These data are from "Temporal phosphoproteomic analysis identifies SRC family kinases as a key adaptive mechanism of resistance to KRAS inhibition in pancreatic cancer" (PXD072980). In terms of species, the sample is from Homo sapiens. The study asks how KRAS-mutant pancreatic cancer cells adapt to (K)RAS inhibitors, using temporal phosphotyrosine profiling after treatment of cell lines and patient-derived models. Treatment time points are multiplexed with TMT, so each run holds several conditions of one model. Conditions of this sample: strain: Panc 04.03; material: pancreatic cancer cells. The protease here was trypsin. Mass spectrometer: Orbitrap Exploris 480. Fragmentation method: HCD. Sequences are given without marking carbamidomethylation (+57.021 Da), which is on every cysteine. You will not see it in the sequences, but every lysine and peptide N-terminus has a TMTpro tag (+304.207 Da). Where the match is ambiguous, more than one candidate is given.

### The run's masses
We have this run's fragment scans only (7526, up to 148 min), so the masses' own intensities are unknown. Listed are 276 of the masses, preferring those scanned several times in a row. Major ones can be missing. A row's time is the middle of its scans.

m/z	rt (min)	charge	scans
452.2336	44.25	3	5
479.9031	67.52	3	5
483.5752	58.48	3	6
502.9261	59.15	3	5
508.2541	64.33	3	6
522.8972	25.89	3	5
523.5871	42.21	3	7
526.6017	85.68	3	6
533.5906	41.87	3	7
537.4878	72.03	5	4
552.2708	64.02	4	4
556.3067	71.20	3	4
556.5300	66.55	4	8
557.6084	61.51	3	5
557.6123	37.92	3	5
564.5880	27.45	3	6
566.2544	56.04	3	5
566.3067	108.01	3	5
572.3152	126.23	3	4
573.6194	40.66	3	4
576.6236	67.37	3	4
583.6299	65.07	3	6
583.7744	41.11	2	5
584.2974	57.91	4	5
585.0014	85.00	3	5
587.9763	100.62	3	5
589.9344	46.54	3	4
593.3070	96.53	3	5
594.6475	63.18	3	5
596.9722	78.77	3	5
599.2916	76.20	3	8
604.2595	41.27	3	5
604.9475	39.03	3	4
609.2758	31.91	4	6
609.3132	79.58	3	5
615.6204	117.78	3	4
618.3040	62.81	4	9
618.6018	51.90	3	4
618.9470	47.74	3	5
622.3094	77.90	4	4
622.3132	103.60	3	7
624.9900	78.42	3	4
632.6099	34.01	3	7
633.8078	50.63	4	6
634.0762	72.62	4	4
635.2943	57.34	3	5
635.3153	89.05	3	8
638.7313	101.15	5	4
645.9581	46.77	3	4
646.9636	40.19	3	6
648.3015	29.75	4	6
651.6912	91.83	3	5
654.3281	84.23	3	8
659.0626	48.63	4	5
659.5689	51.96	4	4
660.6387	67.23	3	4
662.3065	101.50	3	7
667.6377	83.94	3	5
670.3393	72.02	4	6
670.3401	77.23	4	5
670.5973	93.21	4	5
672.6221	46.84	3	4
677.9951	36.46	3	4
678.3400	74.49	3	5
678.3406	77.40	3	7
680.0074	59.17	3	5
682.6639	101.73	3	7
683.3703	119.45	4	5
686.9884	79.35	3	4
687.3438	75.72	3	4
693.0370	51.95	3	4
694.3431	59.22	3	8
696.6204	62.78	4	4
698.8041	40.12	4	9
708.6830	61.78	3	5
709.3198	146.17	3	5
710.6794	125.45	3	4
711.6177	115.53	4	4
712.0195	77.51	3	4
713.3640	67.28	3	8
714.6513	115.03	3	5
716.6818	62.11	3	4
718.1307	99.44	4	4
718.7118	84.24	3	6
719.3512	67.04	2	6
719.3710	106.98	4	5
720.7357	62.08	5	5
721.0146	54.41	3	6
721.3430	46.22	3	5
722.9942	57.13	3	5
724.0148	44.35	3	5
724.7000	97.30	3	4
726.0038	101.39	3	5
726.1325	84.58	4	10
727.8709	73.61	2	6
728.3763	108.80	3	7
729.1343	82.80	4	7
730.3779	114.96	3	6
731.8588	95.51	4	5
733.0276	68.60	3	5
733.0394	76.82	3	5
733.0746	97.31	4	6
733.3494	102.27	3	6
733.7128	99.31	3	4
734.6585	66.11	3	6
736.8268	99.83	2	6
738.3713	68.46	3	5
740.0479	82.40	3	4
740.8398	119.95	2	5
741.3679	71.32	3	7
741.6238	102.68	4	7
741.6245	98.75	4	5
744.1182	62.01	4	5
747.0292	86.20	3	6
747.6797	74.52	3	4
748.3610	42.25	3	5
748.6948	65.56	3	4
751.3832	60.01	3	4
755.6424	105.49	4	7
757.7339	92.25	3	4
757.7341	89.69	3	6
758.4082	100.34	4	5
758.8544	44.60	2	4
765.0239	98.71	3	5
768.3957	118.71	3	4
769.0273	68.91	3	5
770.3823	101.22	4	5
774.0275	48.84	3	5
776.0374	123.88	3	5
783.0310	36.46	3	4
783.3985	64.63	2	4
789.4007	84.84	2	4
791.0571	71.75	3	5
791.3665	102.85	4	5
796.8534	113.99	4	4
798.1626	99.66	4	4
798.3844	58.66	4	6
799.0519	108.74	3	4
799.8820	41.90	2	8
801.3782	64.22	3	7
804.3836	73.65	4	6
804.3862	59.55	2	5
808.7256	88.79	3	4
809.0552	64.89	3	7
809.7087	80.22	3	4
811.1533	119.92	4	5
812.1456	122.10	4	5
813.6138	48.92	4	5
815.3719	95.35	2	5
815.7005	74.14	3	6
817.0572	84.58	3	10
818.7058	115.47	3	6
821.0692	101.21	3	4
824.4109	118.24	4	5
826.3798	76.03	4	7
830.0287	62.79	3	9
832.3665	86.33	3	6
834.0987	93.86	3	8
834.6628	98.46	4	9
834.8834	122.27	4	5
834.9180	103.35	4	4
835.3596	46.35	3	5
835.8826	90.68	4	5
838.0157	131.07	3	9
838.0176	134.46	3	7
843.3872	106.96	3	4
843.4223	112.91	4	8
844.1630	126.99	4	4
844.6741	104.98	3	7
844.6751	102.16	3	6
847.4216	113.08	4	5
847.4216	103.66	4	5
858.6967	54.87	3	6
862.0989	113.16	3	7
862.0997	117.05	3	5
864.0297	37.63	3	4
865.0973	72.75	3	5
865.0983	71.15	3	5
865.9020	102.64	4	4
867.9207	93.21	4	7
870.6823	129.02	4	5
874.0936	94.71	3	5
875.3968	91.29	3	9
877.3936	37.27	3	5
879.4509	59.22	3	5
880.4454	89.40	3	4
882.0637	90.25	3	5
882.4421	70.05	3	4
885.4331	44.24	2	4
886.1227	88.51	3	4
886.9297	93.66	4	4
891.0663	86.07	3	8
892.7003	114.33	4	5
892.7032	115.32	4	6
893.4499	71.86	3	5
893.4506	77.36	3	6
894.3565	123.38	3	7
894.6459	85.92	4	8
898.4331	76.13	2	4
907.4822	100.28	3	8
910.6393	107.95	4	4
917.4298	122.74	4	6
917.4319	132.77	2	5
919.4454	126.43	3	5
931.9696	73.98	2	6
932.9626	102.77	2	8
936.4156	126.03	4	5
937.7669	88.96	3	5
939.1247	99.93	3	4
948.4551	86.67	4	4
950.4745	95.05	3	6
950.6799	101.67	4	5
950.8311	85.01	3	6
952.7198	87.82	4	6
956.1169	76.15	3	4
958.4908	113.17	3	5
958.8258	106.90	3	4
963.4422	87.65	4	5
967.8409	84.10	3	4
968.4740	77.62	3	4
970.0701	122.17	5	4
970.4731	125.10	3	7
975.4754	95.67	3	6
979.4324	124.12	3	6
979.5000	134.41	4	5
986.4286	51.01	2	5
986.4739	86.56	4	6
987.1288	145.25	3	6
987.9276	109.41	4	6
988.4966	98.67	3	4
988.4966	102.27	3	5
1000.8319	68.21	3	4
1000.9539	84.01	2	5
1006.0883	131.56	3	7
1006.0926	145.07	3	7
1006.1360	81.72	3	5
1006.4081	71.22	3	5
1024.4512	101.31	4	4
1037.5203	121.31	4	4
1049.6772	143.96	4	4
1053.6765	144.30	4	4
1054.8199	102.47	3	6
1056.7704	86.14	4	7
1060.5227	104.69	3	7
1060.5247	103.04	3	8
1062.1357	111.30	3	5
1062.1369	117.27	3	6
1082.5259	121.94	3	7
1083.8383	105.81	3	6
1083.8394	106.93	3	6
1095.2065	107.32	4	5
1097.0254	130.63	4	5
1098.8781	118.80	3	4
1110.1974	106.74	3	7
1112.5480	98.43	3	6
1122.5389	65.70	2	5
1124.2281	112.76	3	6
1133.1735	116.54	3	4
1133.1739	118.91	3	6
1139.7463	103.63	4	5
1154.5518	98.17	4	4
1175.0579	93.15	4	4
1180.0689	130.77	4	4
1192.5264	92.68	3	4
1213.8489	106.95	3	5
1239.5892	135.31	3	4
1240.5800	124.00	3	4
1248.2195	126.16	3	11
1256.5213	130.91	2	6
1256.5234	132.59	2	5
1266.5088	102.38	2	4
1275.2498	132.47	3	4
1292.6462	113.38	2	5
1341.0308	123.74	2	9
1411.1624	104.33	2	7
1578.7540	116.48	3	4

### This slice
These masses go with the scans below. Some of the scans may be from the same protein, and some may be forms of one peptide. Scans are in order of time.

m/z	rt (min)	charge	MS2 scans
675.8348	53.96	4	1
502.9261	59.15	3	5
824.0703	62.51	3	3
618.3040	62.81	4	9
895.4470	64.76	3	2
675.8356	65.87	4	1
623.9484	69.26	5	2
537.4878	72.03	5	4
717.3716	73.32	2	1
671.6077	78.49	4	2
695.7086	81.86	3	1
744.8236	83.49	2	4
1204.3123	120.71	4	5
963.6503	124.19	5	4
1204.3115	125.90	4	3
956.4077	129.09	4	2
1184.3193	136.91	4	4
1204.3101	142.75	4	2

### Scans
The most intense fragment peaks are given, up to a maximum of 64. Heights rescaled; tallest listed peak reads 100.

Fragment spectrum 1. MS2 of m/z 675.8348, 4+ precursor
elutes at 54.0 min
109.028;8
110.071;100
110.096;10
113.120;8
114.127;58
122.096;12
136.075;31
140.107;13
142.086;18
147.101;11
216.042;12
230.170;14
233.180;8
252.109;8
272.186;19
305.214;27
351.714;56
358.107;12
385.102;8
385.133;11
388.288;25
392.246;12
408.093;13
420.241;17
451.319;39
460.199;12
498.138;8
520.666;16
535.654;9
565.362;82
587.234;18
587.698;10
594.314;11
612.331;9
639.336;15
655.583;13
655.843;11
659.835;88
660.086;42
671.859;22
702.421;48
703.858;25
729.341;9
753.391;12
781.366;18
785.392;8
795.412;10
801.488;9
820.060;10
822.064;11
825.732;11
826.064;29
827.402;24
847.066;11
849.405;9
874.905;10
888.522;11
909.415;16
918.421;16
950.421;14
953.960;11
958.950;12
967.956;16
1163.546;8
Ranked matches:
1. DM(ox)YDKEYY(ph)SVHNK: 85%
2. DM(ox)YDKEY(ph)YSVHNK: 10%
Matched peaks under the best match:
mz,ion
110.071,immonium H
659.835,prec-CH4SO⁴⁺
565.362,y2
351.714,y3²⁺
702.421,y3
660.086,prec-CH4SO⁴⁺ iso1
451.319,y1
136.075,immonium Y
305.214,tag ion
703.858,b6²⁺
781.366,b4-CH4SO
420.241,b1
639.336,b5²⁺
950.421,b9²⁺
216.042,immonium Y(ph)
392.246,a1
888.522,y5
801.488,y4
785.392,b7²⁺

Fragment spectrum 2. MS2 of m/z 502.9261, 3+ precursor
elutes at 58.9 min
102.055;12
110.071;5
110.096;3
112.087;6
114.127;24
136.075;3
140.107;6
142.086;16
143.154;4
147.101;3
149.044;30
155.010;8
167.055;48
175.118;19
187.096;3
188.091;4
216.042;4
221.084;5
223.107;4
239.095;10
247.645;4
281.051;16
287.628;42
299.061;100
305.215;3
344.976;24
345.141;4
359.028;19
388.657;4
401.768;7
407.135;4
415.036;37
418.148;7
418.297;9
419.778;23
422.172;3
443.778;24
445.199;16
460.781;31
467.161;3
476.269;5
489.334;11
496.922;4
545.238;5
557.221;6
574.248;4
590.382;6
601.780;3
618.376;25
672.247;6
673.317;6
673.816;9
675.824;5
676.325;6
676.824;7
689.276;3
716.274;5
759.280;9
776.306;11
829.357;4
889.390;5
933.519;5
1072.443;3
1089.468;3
Ranked matches:
1. LAELSDY(ph)RR: 99%
Matched peaks:
mz,ion
287.628,y3²⁺
618.376,b3
175.118,y1
445.199,y6²⁺
102.055,immonium E
489.334,b2
776.306,y5
759.280,y5-NH3
418.297,b1
590.382,a3
557.221,y3-NH3
112.087,immonium R-NH3
672.247,y4-NH3
545.238,y8²⁺
889.390,y6
933.519,b6
345.141,y4²⁺
216.042,immonium Y(ph)
574.248,y3
496.922,prec-H2O³⁺
388.657,y5²⁺
1089.468,y8
1072.443,y8-NH3
305.215,tag ion
689.276,y4
136.075,immonium Y

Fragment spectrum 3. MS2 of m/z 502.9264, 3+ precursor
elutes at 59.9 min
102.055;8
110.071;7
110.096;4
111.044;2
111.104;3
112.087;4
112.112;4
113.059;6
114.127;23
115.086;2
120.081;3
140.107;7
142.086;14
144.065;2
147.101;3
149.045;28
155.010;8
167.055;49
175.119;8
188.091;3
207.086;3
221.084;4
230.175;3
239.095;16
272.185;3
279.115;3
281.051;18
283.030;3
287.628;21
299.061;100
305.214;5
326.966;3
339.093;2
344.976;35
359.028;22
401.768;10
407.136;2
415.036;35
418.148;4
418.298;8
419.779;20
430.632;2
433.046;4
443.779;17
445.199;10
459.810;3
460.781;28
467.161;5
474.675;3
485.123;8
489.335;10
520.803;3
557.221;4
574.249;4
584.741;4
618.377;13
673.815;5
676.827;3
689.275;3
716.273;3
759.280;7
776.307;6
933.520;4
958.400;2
The same precursor as scan 2. The peaks in common include scan 2's b3, b6, y1, y3, y3²⁺, y4, y5 and y6²⁺.
Ranked matches:
1. LAELSDY(ph)RR: 90%
Matched peaks:
mz,ion
287.628,y3²⁺
618.377,b3
489.335,b2
445.199,y6²⁺
175.119,y1
418.298,b1
102.055,immonium E
759.280,y5-NH3
776.307,y5
305.214,tag ion
574.249,y3
112.087,immonium R-NH3
933.520,b6
557.221,y3-NH3
689.275,y4
279.115,y3-NH3²⁺

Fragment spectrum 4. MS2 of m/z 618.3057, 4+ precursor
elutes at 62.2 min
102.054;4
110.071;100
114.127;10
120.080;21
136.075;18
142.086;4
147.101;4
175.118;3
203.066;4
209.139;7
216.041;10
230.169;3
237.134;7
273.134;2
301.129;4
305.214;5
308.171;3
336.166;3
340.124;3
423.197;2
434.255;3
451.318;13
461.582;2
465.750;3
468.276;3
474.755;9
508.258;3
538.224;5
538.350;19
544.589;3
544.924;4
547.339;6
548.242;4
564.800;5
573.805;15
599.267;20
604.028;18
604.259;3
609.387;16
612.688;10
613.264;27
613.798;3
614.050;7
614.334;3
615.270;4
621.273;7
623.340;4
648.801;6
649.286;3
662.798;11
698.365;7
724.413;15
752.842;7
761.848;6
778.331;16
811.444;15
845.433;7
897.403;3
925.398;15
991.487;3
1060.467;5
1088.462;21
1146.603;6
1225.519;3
Ranked matches:
1. Y(ph)TEFYHVPTHSDASK: 95%
2. YTEFY(ph)HVPTHSDASK: 5%
Matched peaks under the best match:
mz,ion
110.071,immonium H
613.264,b6²⁺
120.080,immonium F
1088.462,b5
538.350,y2
136.075,immonium Y
609.387,y3
778.331,b3
811.444,y5
573.805,y8²⁺
925.398,b4
724.413,y4
451.318,y1
662.798,b7²⁺
216.041,immonium Y(ph)
474.755,y6²⁺
209.139,int(HV-CO)
614.050,prec-NH3⁴⁺
621.273,b12³⁺
752.842,b9-H2O²⁺
237.134,int(HV)
1146.603,y8
761.848,b9²⁺
1060.467,a5
538.224,int(PTHSD)
564.800,y8-H2O²⁺
305.214,tag ion
623.340,y9²⁺
102.054,immonium E
548.242,b1
203.066,int(SD)
301.129,int(YH)
465.750,y6-H2O²⁺
1225.519,b6
613.798,prec-H2O⁴⁺
614.334,y9-H2O²⁺
897.403,a4
649.286,b2
340.124,int(HSD)
604.259,b6-H2O²⁺
336.166,int(PTH)
461.582,y10³⁺
273.134,int(YH-CO)
423.197,int(PTHS)

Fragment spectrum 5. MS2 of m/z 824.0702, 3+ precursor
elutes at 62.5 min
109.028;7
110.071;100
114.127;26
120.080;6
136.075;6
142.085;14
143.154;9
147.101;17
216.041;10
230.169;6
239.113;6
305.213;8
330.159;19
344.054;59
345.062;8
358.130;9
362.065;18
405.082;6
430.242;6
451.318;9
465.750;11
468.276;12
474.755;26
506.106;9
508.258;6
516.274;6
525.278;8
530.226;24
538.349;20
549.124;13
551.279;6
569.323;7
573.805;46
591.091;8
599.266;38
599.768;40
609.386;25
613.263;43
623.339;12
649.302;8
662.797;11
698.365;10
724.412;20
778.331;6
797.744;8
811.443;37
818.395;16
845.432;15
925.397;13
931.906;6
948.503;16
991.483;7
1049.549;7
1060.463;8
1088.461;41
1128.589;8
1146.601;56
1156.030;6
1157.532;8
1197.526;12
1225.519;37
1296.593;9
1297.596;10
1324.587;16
The same neutral mass as scan 4, in a different charge state and at about the same time. A modification may sit on another residue here, which would move the fragments between the two sites. The peaks in common include that scan's y2, y3, y4, y5, y6²⁺, y8, y8²⁺ and y9²⁺.
Ranked matches:
1. YTEFY(ph)HVPTHSDASK: 98%
Matched peaks:
mz,ion
110.071,immonium H
1146.601,y8
573.805,y8²⁺
613.263,b6²⁺
1088.461,b5
811.443,y5
1225.519,b6
474.755,y6²⁺
609.386,y3
724.412,y4
538.349,y2
1324.587,b7
948.503,y6
818.395,prec-NH3³⁺
845.432,b4
623.339,y9²⁺
1197.526,a6
468.276,b1
465.750,y6-H2O²⁺
662.797,b7²⁺
1297.596,a7 iso1
698.365,b3
216.041,immonium Y(ph)
1296.593,a7
451.318,y1
1060.463,a5
1128.589,y8-H2O
525.278,y7²⁺
305.213,tag ion
569.323,b2
1049.549,y7
516.274,y7-H2O²⁺
120.080,immonium F
239.113,int(TH)
136.075,immonium Y

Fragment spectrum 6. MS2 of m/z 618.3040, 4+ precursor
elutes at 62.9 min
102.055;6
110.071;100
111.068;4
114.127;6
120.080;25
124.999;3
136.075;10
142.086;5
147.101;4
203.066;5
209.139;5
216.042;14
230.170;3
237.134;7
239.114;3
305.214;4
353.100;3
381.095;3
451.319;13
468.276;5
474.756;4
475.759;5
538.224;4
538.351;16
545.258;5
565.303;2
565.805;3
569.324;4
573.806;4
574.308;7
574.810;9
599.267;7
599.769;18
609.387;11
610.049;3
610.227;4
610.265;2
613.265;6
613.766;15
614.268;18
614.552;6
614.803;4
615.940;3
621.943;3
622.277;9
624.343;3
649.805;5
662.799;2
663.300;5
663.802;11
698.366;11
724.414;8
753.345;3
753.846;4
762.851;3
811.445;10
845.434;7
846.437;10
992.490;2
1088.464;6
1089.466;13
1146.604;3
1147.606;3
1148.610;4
The same neutral mass as scan 5, in a different charge state and at about the same time. Recurring here: scan 5's y1, y2, y3, y4, y5, y6²⁺, y8 and y8²⁺.
Ranked matches:
1. YTEFY(ph)HVPTHSDASK: 99%
Matched peaks:
mz,ion
110.071,immonium H
120.080,immonium F
538.351,y2
216.042,immonium Y(ph)
451.319,y1
609.387,y3
698.366,b3
811.445,y5
136.075,immonium Y
724.414,y4
237.134,int(HV)
845.434,b4
1088.464,b5
102.055,immonium E
613.265,b6²⁺
209.139,int(HV-CO)
468.276,b1
203.066,int(SD)
1148.610,y8 iso2
538.224,int(PTHSD)
474.756,y6²⁺
305.214,tag ion
573.806,y8²⁺
569.324,b2
1147.606,y8 iso1
1146.604,y8
381.095,int(Y(ph)H)
353.100,int(Y(ph)H-CO)
239.114,int(TH)
662.799,b7²⁺

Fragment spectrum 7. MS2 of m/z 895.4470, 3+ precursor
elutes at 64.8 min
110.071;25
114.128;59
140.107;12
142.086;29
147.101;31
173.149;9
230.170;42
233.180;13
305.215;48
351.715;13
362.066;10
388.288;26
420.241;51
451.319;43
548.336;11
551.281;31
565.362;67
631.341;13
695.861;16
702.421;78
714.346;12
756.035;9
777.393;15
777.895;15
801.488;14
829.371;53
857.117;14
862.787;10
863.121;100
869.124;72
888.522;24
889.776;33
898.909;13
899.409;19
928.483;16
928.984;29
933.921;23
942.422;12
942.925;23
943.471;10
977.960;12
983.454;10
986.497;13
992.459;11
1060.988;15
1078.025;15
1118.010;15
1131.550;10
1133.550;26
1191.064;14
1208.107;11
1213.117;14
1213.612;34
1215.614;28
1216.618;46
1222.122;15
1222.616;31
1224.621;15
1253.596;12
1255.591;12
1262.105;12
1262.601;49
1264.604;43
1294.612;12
Against scan 1, the neutral mass is about 15.99 Da lighter. Shared peaks include that scan's b1, y1, y2, y3, y3²⁺, y4 and y5. Moved by the same mass, divided by the ion's charge: scan 1's b5²⁺ to 631.341, b6²⁺ to 695.861, b7²⁺ to 777.393, b9²⁺ to 942.422.
Ranked matches:
1. DMYDKEYY(ph)SVHNK: 98%
Matched peaks:
mz,ion
702.421,y3
565.362,y2
829.371,b4
420.241,b1
305.215,tag ion
451.319,y1
889.776,prec-NH3³⁺
551.281,b2
928.984,y9²⁺ iso1
110.071,immonium H
888.522,y5
942.925,b9²⁺ iso1
899.409,b8²⁺ iso1
695.861,b6²⁺
928.483,y9²⁺
777.895,b7²⁺ iso1
777.393,b7²⁺
801.488,y4
351.715,y3²⁺
631.341,b5²⁺
898.909,b8²⁺
714.346,b3
1294.612,y7
942.422,b9²⁺
548.336,y2-NH3
1131.550,y6
862.787,prec-H3PO4³⁺

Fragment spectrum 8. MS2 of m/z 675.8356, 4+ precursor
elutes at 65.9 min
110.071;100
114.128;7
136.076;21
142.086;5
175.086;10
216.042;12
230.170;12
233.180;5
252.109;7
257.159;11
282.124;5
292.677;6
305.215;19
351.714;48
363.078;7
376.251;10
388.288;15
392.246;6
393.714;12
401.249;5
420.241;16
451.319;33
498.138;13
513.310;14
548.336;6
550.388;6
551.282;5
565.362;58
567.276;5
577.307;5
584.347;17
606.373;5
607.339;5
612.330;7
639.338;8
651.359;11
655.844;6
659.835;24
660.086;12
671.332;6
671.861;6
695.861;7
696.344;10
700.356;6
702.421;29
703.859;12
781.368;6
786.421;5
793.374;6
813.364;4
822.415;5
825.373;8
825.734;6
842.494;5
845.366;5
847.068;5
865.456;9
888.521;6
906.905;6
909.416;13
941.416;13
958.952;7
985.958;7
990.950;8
The same precursor as scan 1, but 12 min later. A modification may sit on another residue here, which would move the fragments between the two sites. Recurring here: that scan's b1, b5²⁺, b6²⁺, y1, y2, y3, y3²⁺ and y5.
Ranked matches:
1. DM(ox)YDKEY(ph)YSVHNK: 85%
2. DM(ox)YDKEYY(ph)SVHNK: 10%
Matched peaks under the best match:
mz,ion
110.071,immonium H
565.362,y2
351.714,y3²⁺
451.319,y1
702.421,y3
659.835,prec-CH4SO⁴⁺
136.076,immonium Y
305.215,tag ion
420.241,b1
941.416,b9-H2O²⁺
703.859,b6²⁺
660.086,prec-CH4SO⁴⁺ iso1
216.042,immonium Y(ph)
990.950,b10-H2O²⁺
639.338,b5²⁺
825.373,b7²⁺
252.109,int(HN)
781.368,b4-CH4SO
906.905,b8²⁺
671.332,prec-H2O⁴⁺
392.246,a1
888.521,y5
548.336,y2-NH3
845.366,b4
401.249,y4²⁺
567.276,b2

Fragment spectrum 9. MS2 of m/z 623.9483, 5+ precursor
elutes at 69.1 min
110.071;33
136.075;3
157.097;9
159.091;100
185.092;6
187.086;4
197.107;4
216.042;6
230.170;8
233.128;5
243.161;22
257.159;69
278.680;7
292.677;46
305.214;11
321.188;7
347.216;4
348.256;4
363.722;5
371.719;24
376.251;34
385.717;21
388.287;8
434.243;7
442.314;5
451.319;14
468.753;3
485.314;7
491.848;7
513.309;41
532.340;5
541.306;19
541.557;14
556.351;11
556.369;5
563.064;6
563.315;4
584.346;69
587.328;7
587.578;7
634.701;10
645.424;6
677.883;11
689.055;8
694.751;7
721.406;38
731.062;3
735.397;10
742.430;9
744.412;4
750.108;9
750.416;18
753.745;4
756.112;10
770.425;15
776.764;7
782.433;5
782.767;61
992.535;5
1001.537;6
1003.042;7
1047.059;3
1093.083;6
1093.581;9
Ranked matches:
1. AHAWPSPYKDY(ph)EVKK: 95%
Matched peaks:
mz,ion
159.091,immonium W
257.159,b2²⁺
584.346,b3
782.767,y11³⁺
292.677,b3²⁺
513.309,b2
721.406,y9³⁺
376.251,b1
110.071,immonium H
385.717,b4²⁺
750.416,y10³⁺
770.425,b4
451.319,y1
677.883,y5²⁺
556.351,a3
305.214,tag ion
735.397,y6²⁺
634.701,y7³⁺
742.430,a4
157.097,int(PS-CO)
689.055,y8³⁺
485.314,a2
491.848,y3²⁺
434.243,b5²⁺
185.092,int(PS)
216.042,immonium Y(ph)
556.369,y4²⁺
992.535,int(PSPYKD)
442.314,y2²⁺
348.256,a1
468.753,b6-H2O²⁺
136.075,immonium Y

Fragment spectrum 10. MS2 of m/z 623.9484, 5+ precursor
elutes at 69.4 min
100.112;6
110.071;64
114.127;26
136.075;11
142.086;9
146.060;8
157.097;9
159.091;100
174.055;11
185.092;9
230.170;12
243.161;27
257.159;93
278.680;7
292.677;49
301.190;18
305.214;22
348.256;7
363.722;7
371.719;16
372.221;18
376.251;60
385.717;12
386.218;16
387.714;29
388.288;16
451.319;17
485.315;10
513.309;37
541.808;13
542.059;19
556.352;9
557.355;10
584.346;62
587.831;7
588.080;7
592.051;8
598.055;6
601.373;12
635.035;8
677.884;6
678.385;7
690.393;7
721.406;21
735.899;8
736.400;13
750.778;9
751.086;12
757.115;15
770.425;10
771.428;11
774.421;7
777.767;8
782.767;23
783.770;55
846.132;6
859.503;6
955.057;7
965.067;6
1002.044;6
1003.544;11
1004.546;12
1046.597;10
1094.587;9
The same precursor as scan 9 and at about the same time. Recurring here: that scan's b3, b3²⁺, b4, b4²⁺, y1, y5²⁺, y9³⁺ and y11³⁺.
Ranked matches:
1. AHAWPSPYKDY(ph)EVKK: 85%
2. AHAWPSPY(ph)KDYEVKK: 10%
Matched peaks under the best match:
mz,ion
159.091,immonium W
257.159,b2²⁺
110.071,immonium H
584.346,b3
376.251,b1
292.677,b3²⁺
513.309,b2
782.767,y11³⁺
305.214,tag ion
721.406,y9³⁺
451.319,y1
385.717,b4²⁺
136.075,immonium Y
485.315,a2
770.425,b4
556.352,a3
185.092,int(PS)
157.097,int(PS-CO)
348.256,a1
678.385,y5²⁺ iso1
677.884,y5²⁺

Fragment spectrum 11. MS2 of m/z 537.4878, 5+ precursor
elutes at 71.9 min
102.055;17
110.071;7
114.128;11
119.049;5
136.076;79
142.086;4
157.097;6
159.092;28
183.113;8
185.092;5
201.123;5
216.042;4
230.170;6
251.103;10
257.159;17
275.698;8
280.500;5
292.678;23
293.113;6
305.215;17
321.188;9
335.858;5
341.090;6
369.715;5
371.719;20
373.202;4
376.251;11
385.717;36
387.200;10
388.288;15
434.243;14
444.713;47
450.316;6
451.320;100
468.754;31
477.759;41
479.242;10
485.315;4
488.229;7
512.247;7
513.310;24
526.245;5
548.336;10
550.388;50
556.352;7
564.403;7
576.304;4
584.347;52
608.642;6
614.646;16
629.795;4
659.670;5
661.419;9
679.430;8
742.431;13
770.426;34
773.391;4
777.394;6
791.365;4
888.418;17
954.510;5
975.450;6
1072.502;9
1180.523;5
Compared with scan 9, this peptide measures about 432.30 Da lighter. The peaks in common include scan 9's b2, b2²⁺, b3, b3²⁺, b4, b4²⁺, b5²⁺ and y1. Moved by the same mass, divided by the ion's charge: scan 9's y3²⁺ to 275.698 (y2²⁺ here).
Ranked matches:
1. AHAWPSPY(ph)KDYEVK: 50%
2. AHAWPSPYKDY(ph)EVK: 45%
Matched peaks under the best match:
mz,ion
451.320,y1
136.076,immonium Y
584.347,b3
550.388,y2
477.759,b6²⁺
385.717,b4²⁺
770.426,b4
468.754,b6-H2O²⁺
159.092,immonium W
513.310,b2
292.678,b3²⁺
888.418,int(PY(ph)KD)
257.159,b2²⁺
102.055,immonium E
305.215,tag ion
614.646,b10³⁺
434.243,b5²⁺
742.431,a4
376.251,b1
548.336,int(KD)
1072.502,int(PSPY(ph)KD)
661.419,y3-H2O
679.430,y3
275.698,y2²⁺
556.352,a3
110.071,immonium H
157.097,int(PS-CO)
293.113,int(YE)
341.090,int(PY(ph))
185.092,int(PS)
1180.523,int(PY(ph)KDYE)
954.510,b6
773.391,int(PY(ph)K)
485.315,a2
791.365,int(Y(ph)KD)
216.042,immonium Y(ph)
576.304,b9³⁺

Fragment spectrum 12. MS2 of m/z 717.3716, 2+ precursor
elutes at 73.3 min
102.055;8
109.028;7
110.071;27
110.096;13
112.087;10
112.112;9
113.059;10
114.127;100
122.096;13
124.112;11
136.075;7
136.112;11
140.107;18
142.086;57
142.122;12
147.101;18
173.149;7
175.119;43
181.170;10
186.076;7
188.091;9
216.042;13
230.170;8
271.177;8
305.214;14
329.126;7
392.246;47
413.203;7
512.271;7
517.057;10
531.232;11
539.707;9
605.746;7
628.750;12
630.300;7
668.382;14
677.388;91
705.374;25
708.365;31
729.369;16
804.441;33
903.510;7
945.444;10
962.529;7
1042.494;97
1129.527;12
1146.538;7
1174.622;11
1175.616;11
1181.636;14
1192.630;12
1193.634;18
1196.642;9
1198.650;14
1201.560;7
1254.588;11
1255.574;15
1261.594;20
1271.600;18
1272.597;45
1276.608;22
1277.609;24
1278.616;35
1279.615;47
Ranked matches:
1. SPSEVVY(ph)LR: 99%
Matched peaks:
mz,ion
1042.494,y8
392.246,b1
175.119,y1
804.441,b5
708.365,prec-H2O²⁺
705.374,b4
729.369,y5
305.214,tag ion
668.382,prec-H3PO4²⁺
216.042,immonium Y(ph)
531.232,y3
112.087,immonium R-NH3
945.444,y7
271.177,y2-NH3
102.055,immonium E
903.510,b6
413.203,int(PSEV)
630.300,y4
512.271,int(PSEVV)
1146.538,b7
136.075,immonium Y

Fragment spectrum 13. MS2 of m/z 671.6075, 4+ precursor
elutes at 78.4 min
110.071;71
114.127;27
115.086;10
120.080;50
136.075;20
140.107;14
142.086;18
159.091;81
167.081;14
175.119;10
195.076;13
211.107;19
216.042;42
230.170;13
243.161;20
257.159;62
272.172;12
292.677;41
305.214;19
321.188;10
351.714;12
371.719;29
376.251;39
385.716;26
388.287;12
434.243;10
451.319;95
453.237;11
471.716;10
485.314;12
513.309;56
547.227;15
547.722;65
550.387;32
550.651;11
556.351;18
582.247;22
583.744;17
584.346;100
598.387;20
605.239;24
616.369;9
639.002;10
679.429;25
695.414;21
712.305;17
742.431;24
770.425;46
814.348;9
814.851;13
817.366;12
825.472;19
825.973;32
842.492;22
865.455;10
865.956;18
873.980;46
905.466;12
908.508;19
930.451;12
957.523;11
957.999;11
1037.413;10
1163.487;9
Relative to scan 9, the neutral mass is about 432.30 Da lighter. Recurring here: scan 9's b2, b2²⁺, b3, b3²⁺, b4, b4²⁺, b5²⁺ and y1.
Ranked matches:
1. AHAWPS(ph)PYKDYEVK: 80%
2. AHAWPSPY(ph)KDYEVK: 20%
Matched peaks under the best match:
mz,ion
584.346,b3
451.319,y1
159.091,immonium W
110.071,immonium H
257.159,b2²⁺
513.309,b2
770.425,b4
292.677,b3²⁺
376.251,b1
550.387,y2
825.973,y8²⁺ iso1
385.716,b4²⁺
679.429,y3
742.431,a4
842.492,y4
695.414,y6²⁺
136.075,immonium Y
305.214,tag ion
825.472,y8²⁺
908.508,y10-H3PO4²⁺
556.351,a3
485.314,a2
957.523,y5
550.651,y8³⁺
434.243,b5²⁺

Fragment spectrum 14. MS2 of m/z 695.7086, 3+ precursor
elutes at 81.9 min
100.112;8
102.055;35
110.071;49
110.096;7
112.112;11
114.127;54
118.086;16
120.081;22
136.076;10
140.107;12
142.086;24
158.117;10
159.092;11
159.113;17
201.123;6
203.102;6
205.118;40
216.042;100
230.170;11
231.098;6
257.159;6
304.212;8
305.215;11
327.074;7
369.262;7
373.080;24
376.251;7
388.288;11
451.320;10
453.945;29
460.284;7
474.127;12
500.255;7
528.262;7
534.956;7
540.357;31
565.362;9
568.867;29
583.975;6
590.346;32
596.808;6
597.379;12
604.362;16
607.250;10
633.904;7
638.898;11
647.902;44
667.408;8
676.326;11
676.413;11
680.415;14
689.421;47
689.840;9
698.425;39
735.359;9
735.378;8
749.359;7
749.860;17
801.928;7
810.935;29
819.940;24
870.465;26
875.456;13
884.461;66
Ranked matches:
1. KVSGVGGTTY(ph)EISV: 95%
Matched peaks:
mz,ion
216.042,immonium Y(ph)
884.461,b11²⁺
689.421,b9-H2O²⁺
647.902,b8²⁺
205.118,y2
698.425,b9²⁺
102.055,immonium E
540.357,b5²⁺
810.935,b10-H2O²⁺
568.867,b6²⁺
819.940,b10²⁺
118.086,y1
875.456,b11-H2O²⁺
474.127,int(TY(ph)E)
597.379,b7²⁺
305.215,tag ion
638.898,b8-H2O²⁺
136.076,immonium Y
369.262,b1²⁺

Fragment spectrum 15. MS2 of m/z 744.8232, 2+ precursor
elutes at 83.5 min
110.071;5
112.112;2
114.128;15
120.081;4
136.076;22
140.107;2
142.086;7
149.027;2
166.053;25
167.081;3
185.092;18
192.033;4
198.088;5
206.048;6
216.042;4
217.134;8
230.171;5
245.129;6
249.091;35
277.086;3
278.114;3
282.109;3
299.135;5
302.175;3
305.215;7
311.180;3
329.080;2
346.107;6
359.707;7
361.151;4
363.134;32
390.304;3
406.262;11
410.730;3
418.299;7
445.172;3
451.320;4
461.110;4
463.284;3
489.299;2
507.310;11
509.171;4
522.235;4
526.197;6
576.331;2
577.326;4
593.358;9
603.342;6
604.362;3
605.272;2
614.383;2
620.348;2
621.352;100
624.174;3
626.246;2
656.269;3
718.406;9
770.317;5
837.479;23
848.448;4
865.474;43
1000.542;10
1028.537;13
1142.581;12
Ranked matches:
1. TTNPFYNT(ph)M(ox): 99%
Matched peaks:
mz,ion
621.352,b3
865.474,b5
249.091,y2-H3PO4
363.134,y3-H3PO4
166.053,y1
837.479,a5
136.076,immonium Y
1028.537,b6
1142.581,b7
406.262,b1
507.310,b2
1000.542,a6
718.406,b4
593.358,a3
217.134,int(PF-CO)
305.215,tag ion
603.342,b3-H2O
526.197,y4-H3PO4
245.129,int(PF)
770.317,y6-H3PO4
461.110,y3
522.235,int(NPFY)
848.448,b5-NH3
120.081,immonium F
278.114,int(YN)
624.174,y4
489.299,b2-H2O

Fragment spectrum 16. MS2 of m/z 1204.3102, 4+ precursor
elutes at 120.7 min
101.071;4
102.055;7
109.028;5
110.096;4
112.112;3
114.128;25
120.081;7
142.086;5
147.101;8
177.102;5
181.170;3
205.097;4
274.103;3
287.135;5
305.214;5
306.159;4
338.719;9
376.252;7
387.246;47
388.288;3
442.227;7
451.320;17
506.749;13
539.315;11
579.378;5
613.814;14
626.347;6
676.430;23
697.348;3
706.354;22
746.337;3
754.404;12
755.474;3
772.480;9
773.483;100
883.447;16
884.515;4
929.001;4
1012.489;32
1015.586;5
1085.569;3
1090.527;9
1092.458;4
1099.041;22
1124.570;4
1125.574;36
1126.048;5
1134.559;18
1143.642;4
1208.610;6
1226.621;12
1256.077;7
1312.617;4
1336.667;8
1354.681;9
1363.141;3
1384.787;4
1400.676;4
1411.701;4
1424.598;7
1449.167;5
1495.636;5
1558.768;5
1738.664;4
Ranked matches:
1. AYSQEEITQGFEETGDTLY(ph)APY(ph)STHFQLQNQPPQK: 99%
Matched peaks:
mz,ion
773.483,y4
387.246,y4²⁺
1125.574,b7
1012.489,b6
676.430,y3
1099.041,y15²⁺
1134.559,y16²⁺
451.320,y1
883.447,b5
754.404,b4
1226.621,b8
539.315,b2
338.719,y3²⁺
1090.527,y15-NH3²⁺
1354.681,b9
1336.667,b9-H2O
102.055,immonium E
376.252,b1
120.081,immonium F
1256.077,y17²⁺
1208.610,b8-H2O
626.347,b3
1015.586,y6
1449.167,y21²⁺
287.135,int(TQG)
579.378,y2
1558.768,b11
1126.048,y16-NH3²⁺
305.214,tag ion
177.102,int(GF-CO)
1143.642,y7
884.515,y5-NH3
1312.617,y18²⁺
1411.701,b10
929.001,y13²⁺
101.071,immonium Q
205.097,int(GF)
1384.787,y9
274.103,int(TGD)
755.474,y4-H2O
1363.141,y19²⁺

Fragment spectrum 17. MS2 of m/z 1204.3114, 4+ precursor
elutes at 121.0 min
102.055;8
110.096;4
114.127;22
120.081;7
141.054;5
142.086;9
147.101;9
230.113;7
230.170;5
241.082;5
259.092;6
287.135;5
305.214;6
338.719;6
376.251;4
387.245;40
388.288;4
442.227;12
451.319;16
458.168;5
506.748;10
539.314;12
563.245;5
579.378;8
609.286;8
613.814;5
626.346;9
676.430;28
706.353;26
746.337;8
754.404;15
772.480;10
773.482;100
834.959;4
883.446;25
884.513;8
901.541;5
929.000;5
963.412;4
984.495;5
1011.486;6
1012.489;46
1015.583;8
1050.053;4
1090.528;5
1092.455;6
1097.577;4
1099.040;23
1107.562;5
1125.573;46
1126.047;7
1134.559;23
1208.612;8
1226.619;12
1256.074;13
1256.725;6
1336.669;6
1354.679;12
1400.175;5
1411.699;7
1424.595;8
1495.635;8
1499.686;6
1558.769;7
The same precursor as scan 16 and at about the same time. Shared peaks include scan 16's y3²⁺, y4, y4²⁺, y6, y13²⁺, y15²⁺, y16²⁺ and y17²⁺.
Ranked matches:
1. AYSQEEITQGFEETGDTLY(ph)APY(ph)STHFQLQNQPPQK: 90%
Matched peaks:
mz,ion
773.482,y4
1012.489,b6
1125.573,b7
387.245,y4²⁺
676.430,y3
883.446,b5
1134.559,y16²⁺
1099.040,y15²⁺
451.319,y1
754.404,b4
1256.074,y17²⁺
539.314,b2
1354.679,b9
1226.619,b8
626.346,b3
884.513,y5-NH3
102.055,immonium E
1208.612,b8-H2O
579.378,y2
1015.583,y6
230.113,int(TQ)
1411.699,b10
120.081,immonium F
1126.047,y16-NH3²⁺
1558.769,b11
338.719,y3²⁺
259.092,int(EE)
1499.686,y22²⁺
1336.669,b9-H2O
305.214,tag ion
1256.725,y8
287.135,int(TQG)
929.000,y13²⁺
458.168,int(TLY(ph))
984.495,a6
901.541,y5
241.082,int(EE-H2O)
1107.562,b7-H2O
1090.528,y15-NH3²⁺
1097.577,a7
376.251,b1
834.959,y11²⁺

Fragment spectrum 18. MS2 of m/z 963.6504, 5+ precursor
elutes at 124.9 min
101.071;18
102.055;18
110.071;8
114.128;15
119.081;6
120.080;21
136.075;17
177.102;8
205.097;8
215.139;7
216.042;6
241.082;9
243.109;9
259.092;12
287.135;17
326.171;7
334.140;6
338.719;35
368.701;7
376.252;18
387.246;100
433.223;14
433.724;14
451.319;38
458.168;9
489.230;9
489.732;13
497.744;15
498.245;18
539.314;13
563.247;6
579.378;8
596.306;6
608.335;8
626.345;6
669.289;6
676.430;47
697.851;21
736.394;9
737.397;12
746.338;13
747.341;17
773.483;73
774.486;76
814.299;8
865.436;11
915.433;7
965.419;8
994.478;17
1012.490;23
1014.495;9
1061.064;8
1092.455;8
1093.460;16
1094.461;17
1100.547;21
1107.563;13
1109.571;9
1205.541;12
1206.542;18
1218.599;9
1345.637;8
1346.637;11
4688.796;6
Ranked matches:
1. AYS(ph)QEEITQGFEETGDTLYAPY(ph)STHFQLQNQPPQK: 45%
2. AYS(ph)QEEITQGFEETGDTLY(ph)APYSTHFQLQNQPPQK: 35%
Matched peaks under the best match:
mz,ion
387.246,y4²⁺
773.483,y4
676.430,y3
451.319,y1
338.719,y3²⁺
120.080,immonium F
102.055,immonium E
1206.542,b7 iso1
376.252,b1
101.071,immonium Q
287.135,int(TQG)
994.478,b6-H3PO4
136.075,immonium Y
1107.563,b7-H3PO4
539.314,b2
1205.541,b7
259.092,int(EE)
865.436,b5-H3PO4
736.394,b4-H3PO4
241.082,int(EE-H2O)
243.109,int(QN)
1092.455,b6
579.378,y2
608.335,b3-H3PO4
177.102,int(GF-CO)
110.071,immonium H
205.097,int(GF)
215.139,int(IT)
334.140,int(GFE)
216.042,immonium Y(ph)

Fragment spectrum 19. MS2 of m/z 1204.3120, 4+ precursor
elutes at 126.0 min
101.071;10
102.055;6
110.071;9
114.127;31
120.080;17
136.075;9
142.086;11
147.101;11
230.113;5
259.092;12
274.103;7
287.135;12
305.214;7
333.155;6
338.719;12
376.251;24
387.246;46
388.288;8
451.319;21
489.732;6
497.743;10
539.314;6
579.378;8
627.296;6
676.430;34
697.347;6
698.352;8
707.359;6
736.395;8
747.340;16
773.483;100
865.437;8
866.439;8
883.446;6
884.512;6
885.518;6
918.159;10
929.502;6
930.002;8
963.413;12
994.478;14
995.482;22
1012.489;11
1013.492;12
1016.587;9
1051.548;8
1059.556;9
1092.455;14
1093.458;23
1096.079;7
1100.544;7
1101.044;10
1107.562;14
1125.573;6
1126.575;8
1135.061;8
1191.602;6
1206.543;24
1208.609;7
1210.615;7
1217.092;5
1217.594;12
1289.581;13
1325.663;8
Ranked matches:
1. AYS(ph)QEEITQGFEETGDTLYAPY(ph)STHFQLQNQPPQK: 40%
2. AYS(ph)QEEITQGFEETGDTLY(ph)APYSTHFQLQNQPPQK: 35%
Matched peaks under the best match:
mz,ion
773.483,y4
387.246,y4²⁺
676.430,y3
376.251,b1
451.319,y1
120.080,immonium F
994.478,b6-H3PO4
1092.455,b6
1107.562,b7-H3PO4
963.413,b5
287.135,int(TQG)
338.719,y3²⁺
259.092,int(EE)
101.071,immonium Q
136.075,immonium Y
110.071,immonium H
866.439,b5-H3PO4 iso1
579.378,y2
736.395,b4-H3PO4
865.437,b5-H3PO4
274.103,int(TGD)
305.214,tag ion
1208.609,b8-H3PO4
885.518,y5-NH3 iso1
884.512,y5-NH3
102.055,immonium E
333.155,int(QGF)
539.314,b2
230.113,int(TQ)

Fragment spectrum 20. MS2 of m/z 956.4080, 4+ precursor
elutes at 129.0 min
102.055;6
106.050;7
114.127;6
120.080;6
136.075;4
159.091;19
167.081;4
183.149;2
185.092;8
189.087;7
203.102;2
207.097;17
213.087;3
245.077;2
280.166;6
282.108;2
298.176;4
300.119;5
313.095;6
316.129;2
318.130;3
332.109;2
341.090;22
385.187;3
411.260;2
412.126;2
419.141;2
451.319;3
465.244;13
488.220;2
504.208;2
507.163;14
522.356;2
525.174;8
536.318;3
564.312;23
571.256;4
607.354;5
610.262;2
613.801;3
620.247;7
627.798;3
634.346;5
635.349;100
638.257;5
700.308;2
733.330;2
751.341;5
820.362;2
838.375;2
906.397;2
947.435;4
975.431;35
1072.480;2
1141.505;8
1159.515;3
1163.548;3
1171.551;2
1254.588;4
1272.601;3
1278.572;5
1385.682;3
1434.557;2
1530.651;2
Ranked matches:
1. CVAPY(ph)PSLLSSEDNADDEVDTRPAS(ph)FWETS: 40%
2. CVAPY(ph)PSLLSSEDNADDEVDT(ph)RPASFWETS: 35%
3. CVAPY(ph)PSLLS(ph)SEDNADDEVDTRPASFWETS: 5%
Matched peaks under the best match:
mz,ion
635.349,b3
975.431,b5
564.312,b2
341.090,int(PY(ph))
159.091,immonium W
207.097,y2
465.244,b1
525.174,int(PY(ph)PS)
1141.505,b7-H2O
185.092,int(PS)
189.087,y2-H2O
106.050,y1
102.055,immonium E
120.080,immonium F
280.166,int(PSL-H2O)
313.095,int(PY(ph)-CO)
751.341,int(PY(ph)PSLL)
607.354,a3
638.257,int(PY(ph)PSL)
1278.572,y11-H3PO4
298.176,int(PSL)
136.075,immonium Y
1254.588,b8-H2O
167.081,int(PS-H2O)
947.435,a5
536.318,a2
1163.548,y10-H3PO4
1385.682,b9
1272.601,b8
318.130,y3-H2O
1159.515,b7
316.129,int(WE)
412.126,int(APY(ph))
906.397,y8-H3PO4
504.208,y4-H2O
245.077,int(ED)
332.109,int(SED)
1072.480,b6
411.260,int(PSLL)
419.141,int(SSED)

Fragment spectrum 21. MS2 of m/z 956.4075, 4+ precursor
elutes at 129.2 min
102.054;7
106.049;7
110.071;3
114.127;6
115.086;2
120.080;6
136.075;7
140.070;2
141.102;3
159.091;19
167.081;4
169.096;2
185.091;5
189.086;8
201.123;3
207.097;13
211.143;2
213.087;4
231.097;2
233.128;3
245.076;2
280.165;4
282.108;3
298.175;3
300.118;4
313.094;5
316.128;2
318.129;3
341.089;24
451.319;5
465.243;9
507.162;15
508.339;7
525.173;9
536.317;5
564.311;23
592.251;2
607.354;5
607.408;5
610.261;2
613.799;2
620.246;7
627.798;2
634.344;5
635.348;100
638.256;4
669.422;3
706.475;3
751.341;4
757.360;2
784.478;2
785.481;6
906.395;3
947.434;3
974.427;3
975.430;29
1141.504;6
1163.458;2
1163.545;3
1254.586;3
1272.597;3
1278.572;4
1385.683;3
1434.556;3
Ranked matches:
1. CVAPY(ph)PSLLSSEDNADDEVDTRPAS(ph)FWETS: 45%
2. CVAPY(ph)PSLLSSEDNADDEVDT(ph)RPASFWETS: 35%
Matched peaks under the best match:
mz,ion
635.348,b3
975.430,b5
341.089,int(PY(ph))
564.311,b2
159.091,immonium W
207.097,y2
525.173,int(PY(ph)PS)
465.243,b1
189.086,y2-H2O
136.075,immonium Y
106.049,y1
102.054,immonium E
120.080,immonium F
1141.504,b7-H2O
185.091,int(PS)
607.354,a3
536.317,a2
313.094,int(PY(ph)-CO)
1278.572,y11-H3PO4
751.341,int(PY(ph)PSLL)
638.256,int(PY(ph)PSL)
167.081,int(PS-H2O)
280.165,int(PSL-H2O)
213.087,int(ET-H2O)
318.129,y3-H2O
1385.683,b9
298.175,int(PSL)
947.434,a5
906.395,y8-H3PO4
1163.545,y10-H3PO4
1272.597,b8
1254.586,b8-H2O
201.123,int(SL)
141.102,int(AP-CO)
169.096,int(AP)
245.076,int(ED)
316.128,int(WE)
231.097,int(ET)

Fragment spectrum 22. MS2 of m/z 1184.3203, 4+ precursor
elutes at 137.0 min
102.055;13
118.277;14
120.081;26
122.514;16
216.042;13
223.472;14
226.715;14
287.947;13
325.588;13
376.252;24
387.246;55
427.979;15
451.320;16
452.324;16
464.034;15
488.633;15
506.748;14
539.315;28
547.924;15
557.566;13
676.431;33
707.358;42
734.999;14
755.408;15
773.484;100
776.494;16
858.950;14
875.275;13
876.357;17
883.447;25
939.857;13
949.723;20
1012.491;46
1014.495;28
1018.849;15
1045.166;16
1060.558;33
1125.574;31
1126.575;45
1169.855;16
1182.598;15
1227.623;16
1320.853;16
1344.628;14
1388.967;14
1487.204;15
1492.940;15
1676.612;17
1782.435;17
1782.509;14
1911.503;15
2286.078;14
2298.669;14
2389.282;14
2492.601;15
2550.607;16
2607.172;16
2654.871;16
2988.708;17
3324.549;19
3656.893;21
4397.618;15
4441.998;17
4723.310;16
Ranked matches:
1. AYSQEEITQGFEETGDTLYAPY(ph)STHFQLQNQPPQK: 25%
2. AYSQEEITQGFEETGDTLY(ph)APYSTHFQLQNQPPQK: 25%
Matched peaks under the best match:
mz,ion
773.484,y4
387.246,y4²⁺
1012.491,b6
676.431,y3
1125.574,b7
539.315,b2
120.081,immonium F
883.447,b5
376.252,b1
451.320,y1
2286.078,b18-H2O
102.055,immonium E
216.042,immonium Y(ph)

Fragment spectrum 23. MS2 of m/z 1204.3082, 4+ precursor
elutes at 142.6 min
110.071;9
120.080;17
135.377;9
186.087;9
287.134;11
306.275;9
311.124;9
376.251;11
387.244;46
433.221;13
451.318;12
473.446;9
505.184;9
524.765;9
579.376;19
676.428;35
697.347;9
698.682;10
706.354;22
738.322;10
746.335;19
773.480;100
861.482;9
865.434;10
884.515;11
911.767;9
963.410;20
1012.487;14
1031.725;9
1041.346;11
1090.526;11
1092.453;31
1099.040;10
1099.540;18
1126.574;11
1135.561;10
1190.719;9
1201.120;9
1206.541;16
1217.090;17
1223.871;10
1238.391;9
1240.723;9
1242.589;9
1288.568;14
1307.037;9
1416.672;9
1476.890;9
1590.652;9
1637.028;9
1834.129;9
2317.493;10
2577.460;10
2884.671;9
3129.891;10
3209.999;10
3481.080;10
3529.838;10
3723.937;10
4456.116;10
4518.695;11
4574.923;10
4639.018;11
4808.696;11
Ranked matches:
1. AYS(ph)QEEITQGFEETGDTLYAPY(ph)STHFQLQNQPPQK: 40%
2. AY(ph)SQEEITQGFEETGDTLYAPY(ph)STHFQLQNQPPQK: 5%
Matched peaks under the best match:
mz,ion
773.480,y4
387.244,y4²⁺
676.428,y3
1092.453,b6
963.410,b5
579.376,y2
1099.540,y15²⁺ iso1
120.080,immonium F
1288.568,b8-H2O
451.318,y1
884.515,y5-NH3
376.251,b1
1090.526,y15-NH3²⁺
287.134,int(TQG)
1099.040,y15²⁺
865.434,b5-H3PO4
110.071,immonium H
186.087,int(QG)

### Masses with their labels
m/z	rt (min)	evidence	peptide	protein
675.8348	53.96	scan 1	DM(ox)YDKEYY(ph)SVHNK (site uncertain)	MET
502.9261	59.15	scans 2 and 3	LAELSDY(ph)RR	RBM14
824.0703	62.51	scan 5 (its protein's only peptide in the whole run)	YTEFY(ph)HVPTHSDASK	PDLIM5 (rests on one peptide)
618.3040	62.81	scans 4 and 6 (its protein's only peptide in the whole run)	YTEFY(ph)HVPTHSDASK	PDLIM5 (rests on one peptide)
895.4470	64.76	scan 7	DMYDKEYY(ph)SVHNK	MET
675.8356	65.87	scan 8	DM(ox)YDKEY(ph)YSVHNK (site uncertain)	MET
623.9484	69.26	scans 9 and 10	AHAWPSPYKDY(ph)EVKK	GPRC5A
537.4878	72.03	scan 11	AHAWPSPY(ph)KDYEVK (site uncertain)	GPRC5A
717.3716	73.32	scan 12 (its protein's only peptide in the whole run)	SPSEVVY(ph)LR	CNNM1 (rests on one peptide)
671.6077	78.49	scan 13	AHAWPS(ph)PYKDYEVK (site uncertain)	GPRC5A
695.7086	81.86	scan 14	KVSGVGGTTY(ph)EISV	ZDHHC5 (or a close relative)
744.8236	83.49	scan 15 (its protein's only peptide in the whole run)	TTNPFYNT(ph)M(ox)	SSH2 (rests on one peptide)
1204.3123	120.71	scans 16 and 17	AYSQEEITQGFEETGDTLY(ph)APY(ph)STHFQLQNQPPQK	GPRC5A
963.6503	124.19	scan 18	AYS(ph)QEEITQGFEETGDTLYAPY(ph)STHFQLQNQPPQK (only a guess)	GPRC5A, if the peptide is right
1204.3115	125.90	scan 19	AYS(ph)QEEITQGFEETGDTLYAPY(ph)STHFQLQNQPPQK (only a guess)	GPRC5A, if the peptide is right
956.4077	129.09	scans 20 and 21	CVAPY(ph)PSLLSSEDNADDEVDTRPAS(ph)FWETS (only a guess)	MET, if the peptide is right
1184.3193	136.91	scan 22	AYSQEEITQGFEETGDTLYAPY(ph)STHFQLQNQPPQK (only a guess)	GPRC5A, if the peptide is right
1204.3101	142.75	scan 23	AYS(ph)QEEITQGFEETGDTLYAPY(ph)STHFQLQNQPPQK (only a guess)	GPRC5A, if the peptide is right

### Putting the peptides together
- Scans 9, 10, 11, 13, 16 and 17: 3 peptides of Retinoic acid-induced protein 3 (GPRC5A, Q8NFJ5). These scans cover residues 299-333 and 340-354 of its 357 residues. Scans 18, 19, 22 and 23 may belong here too.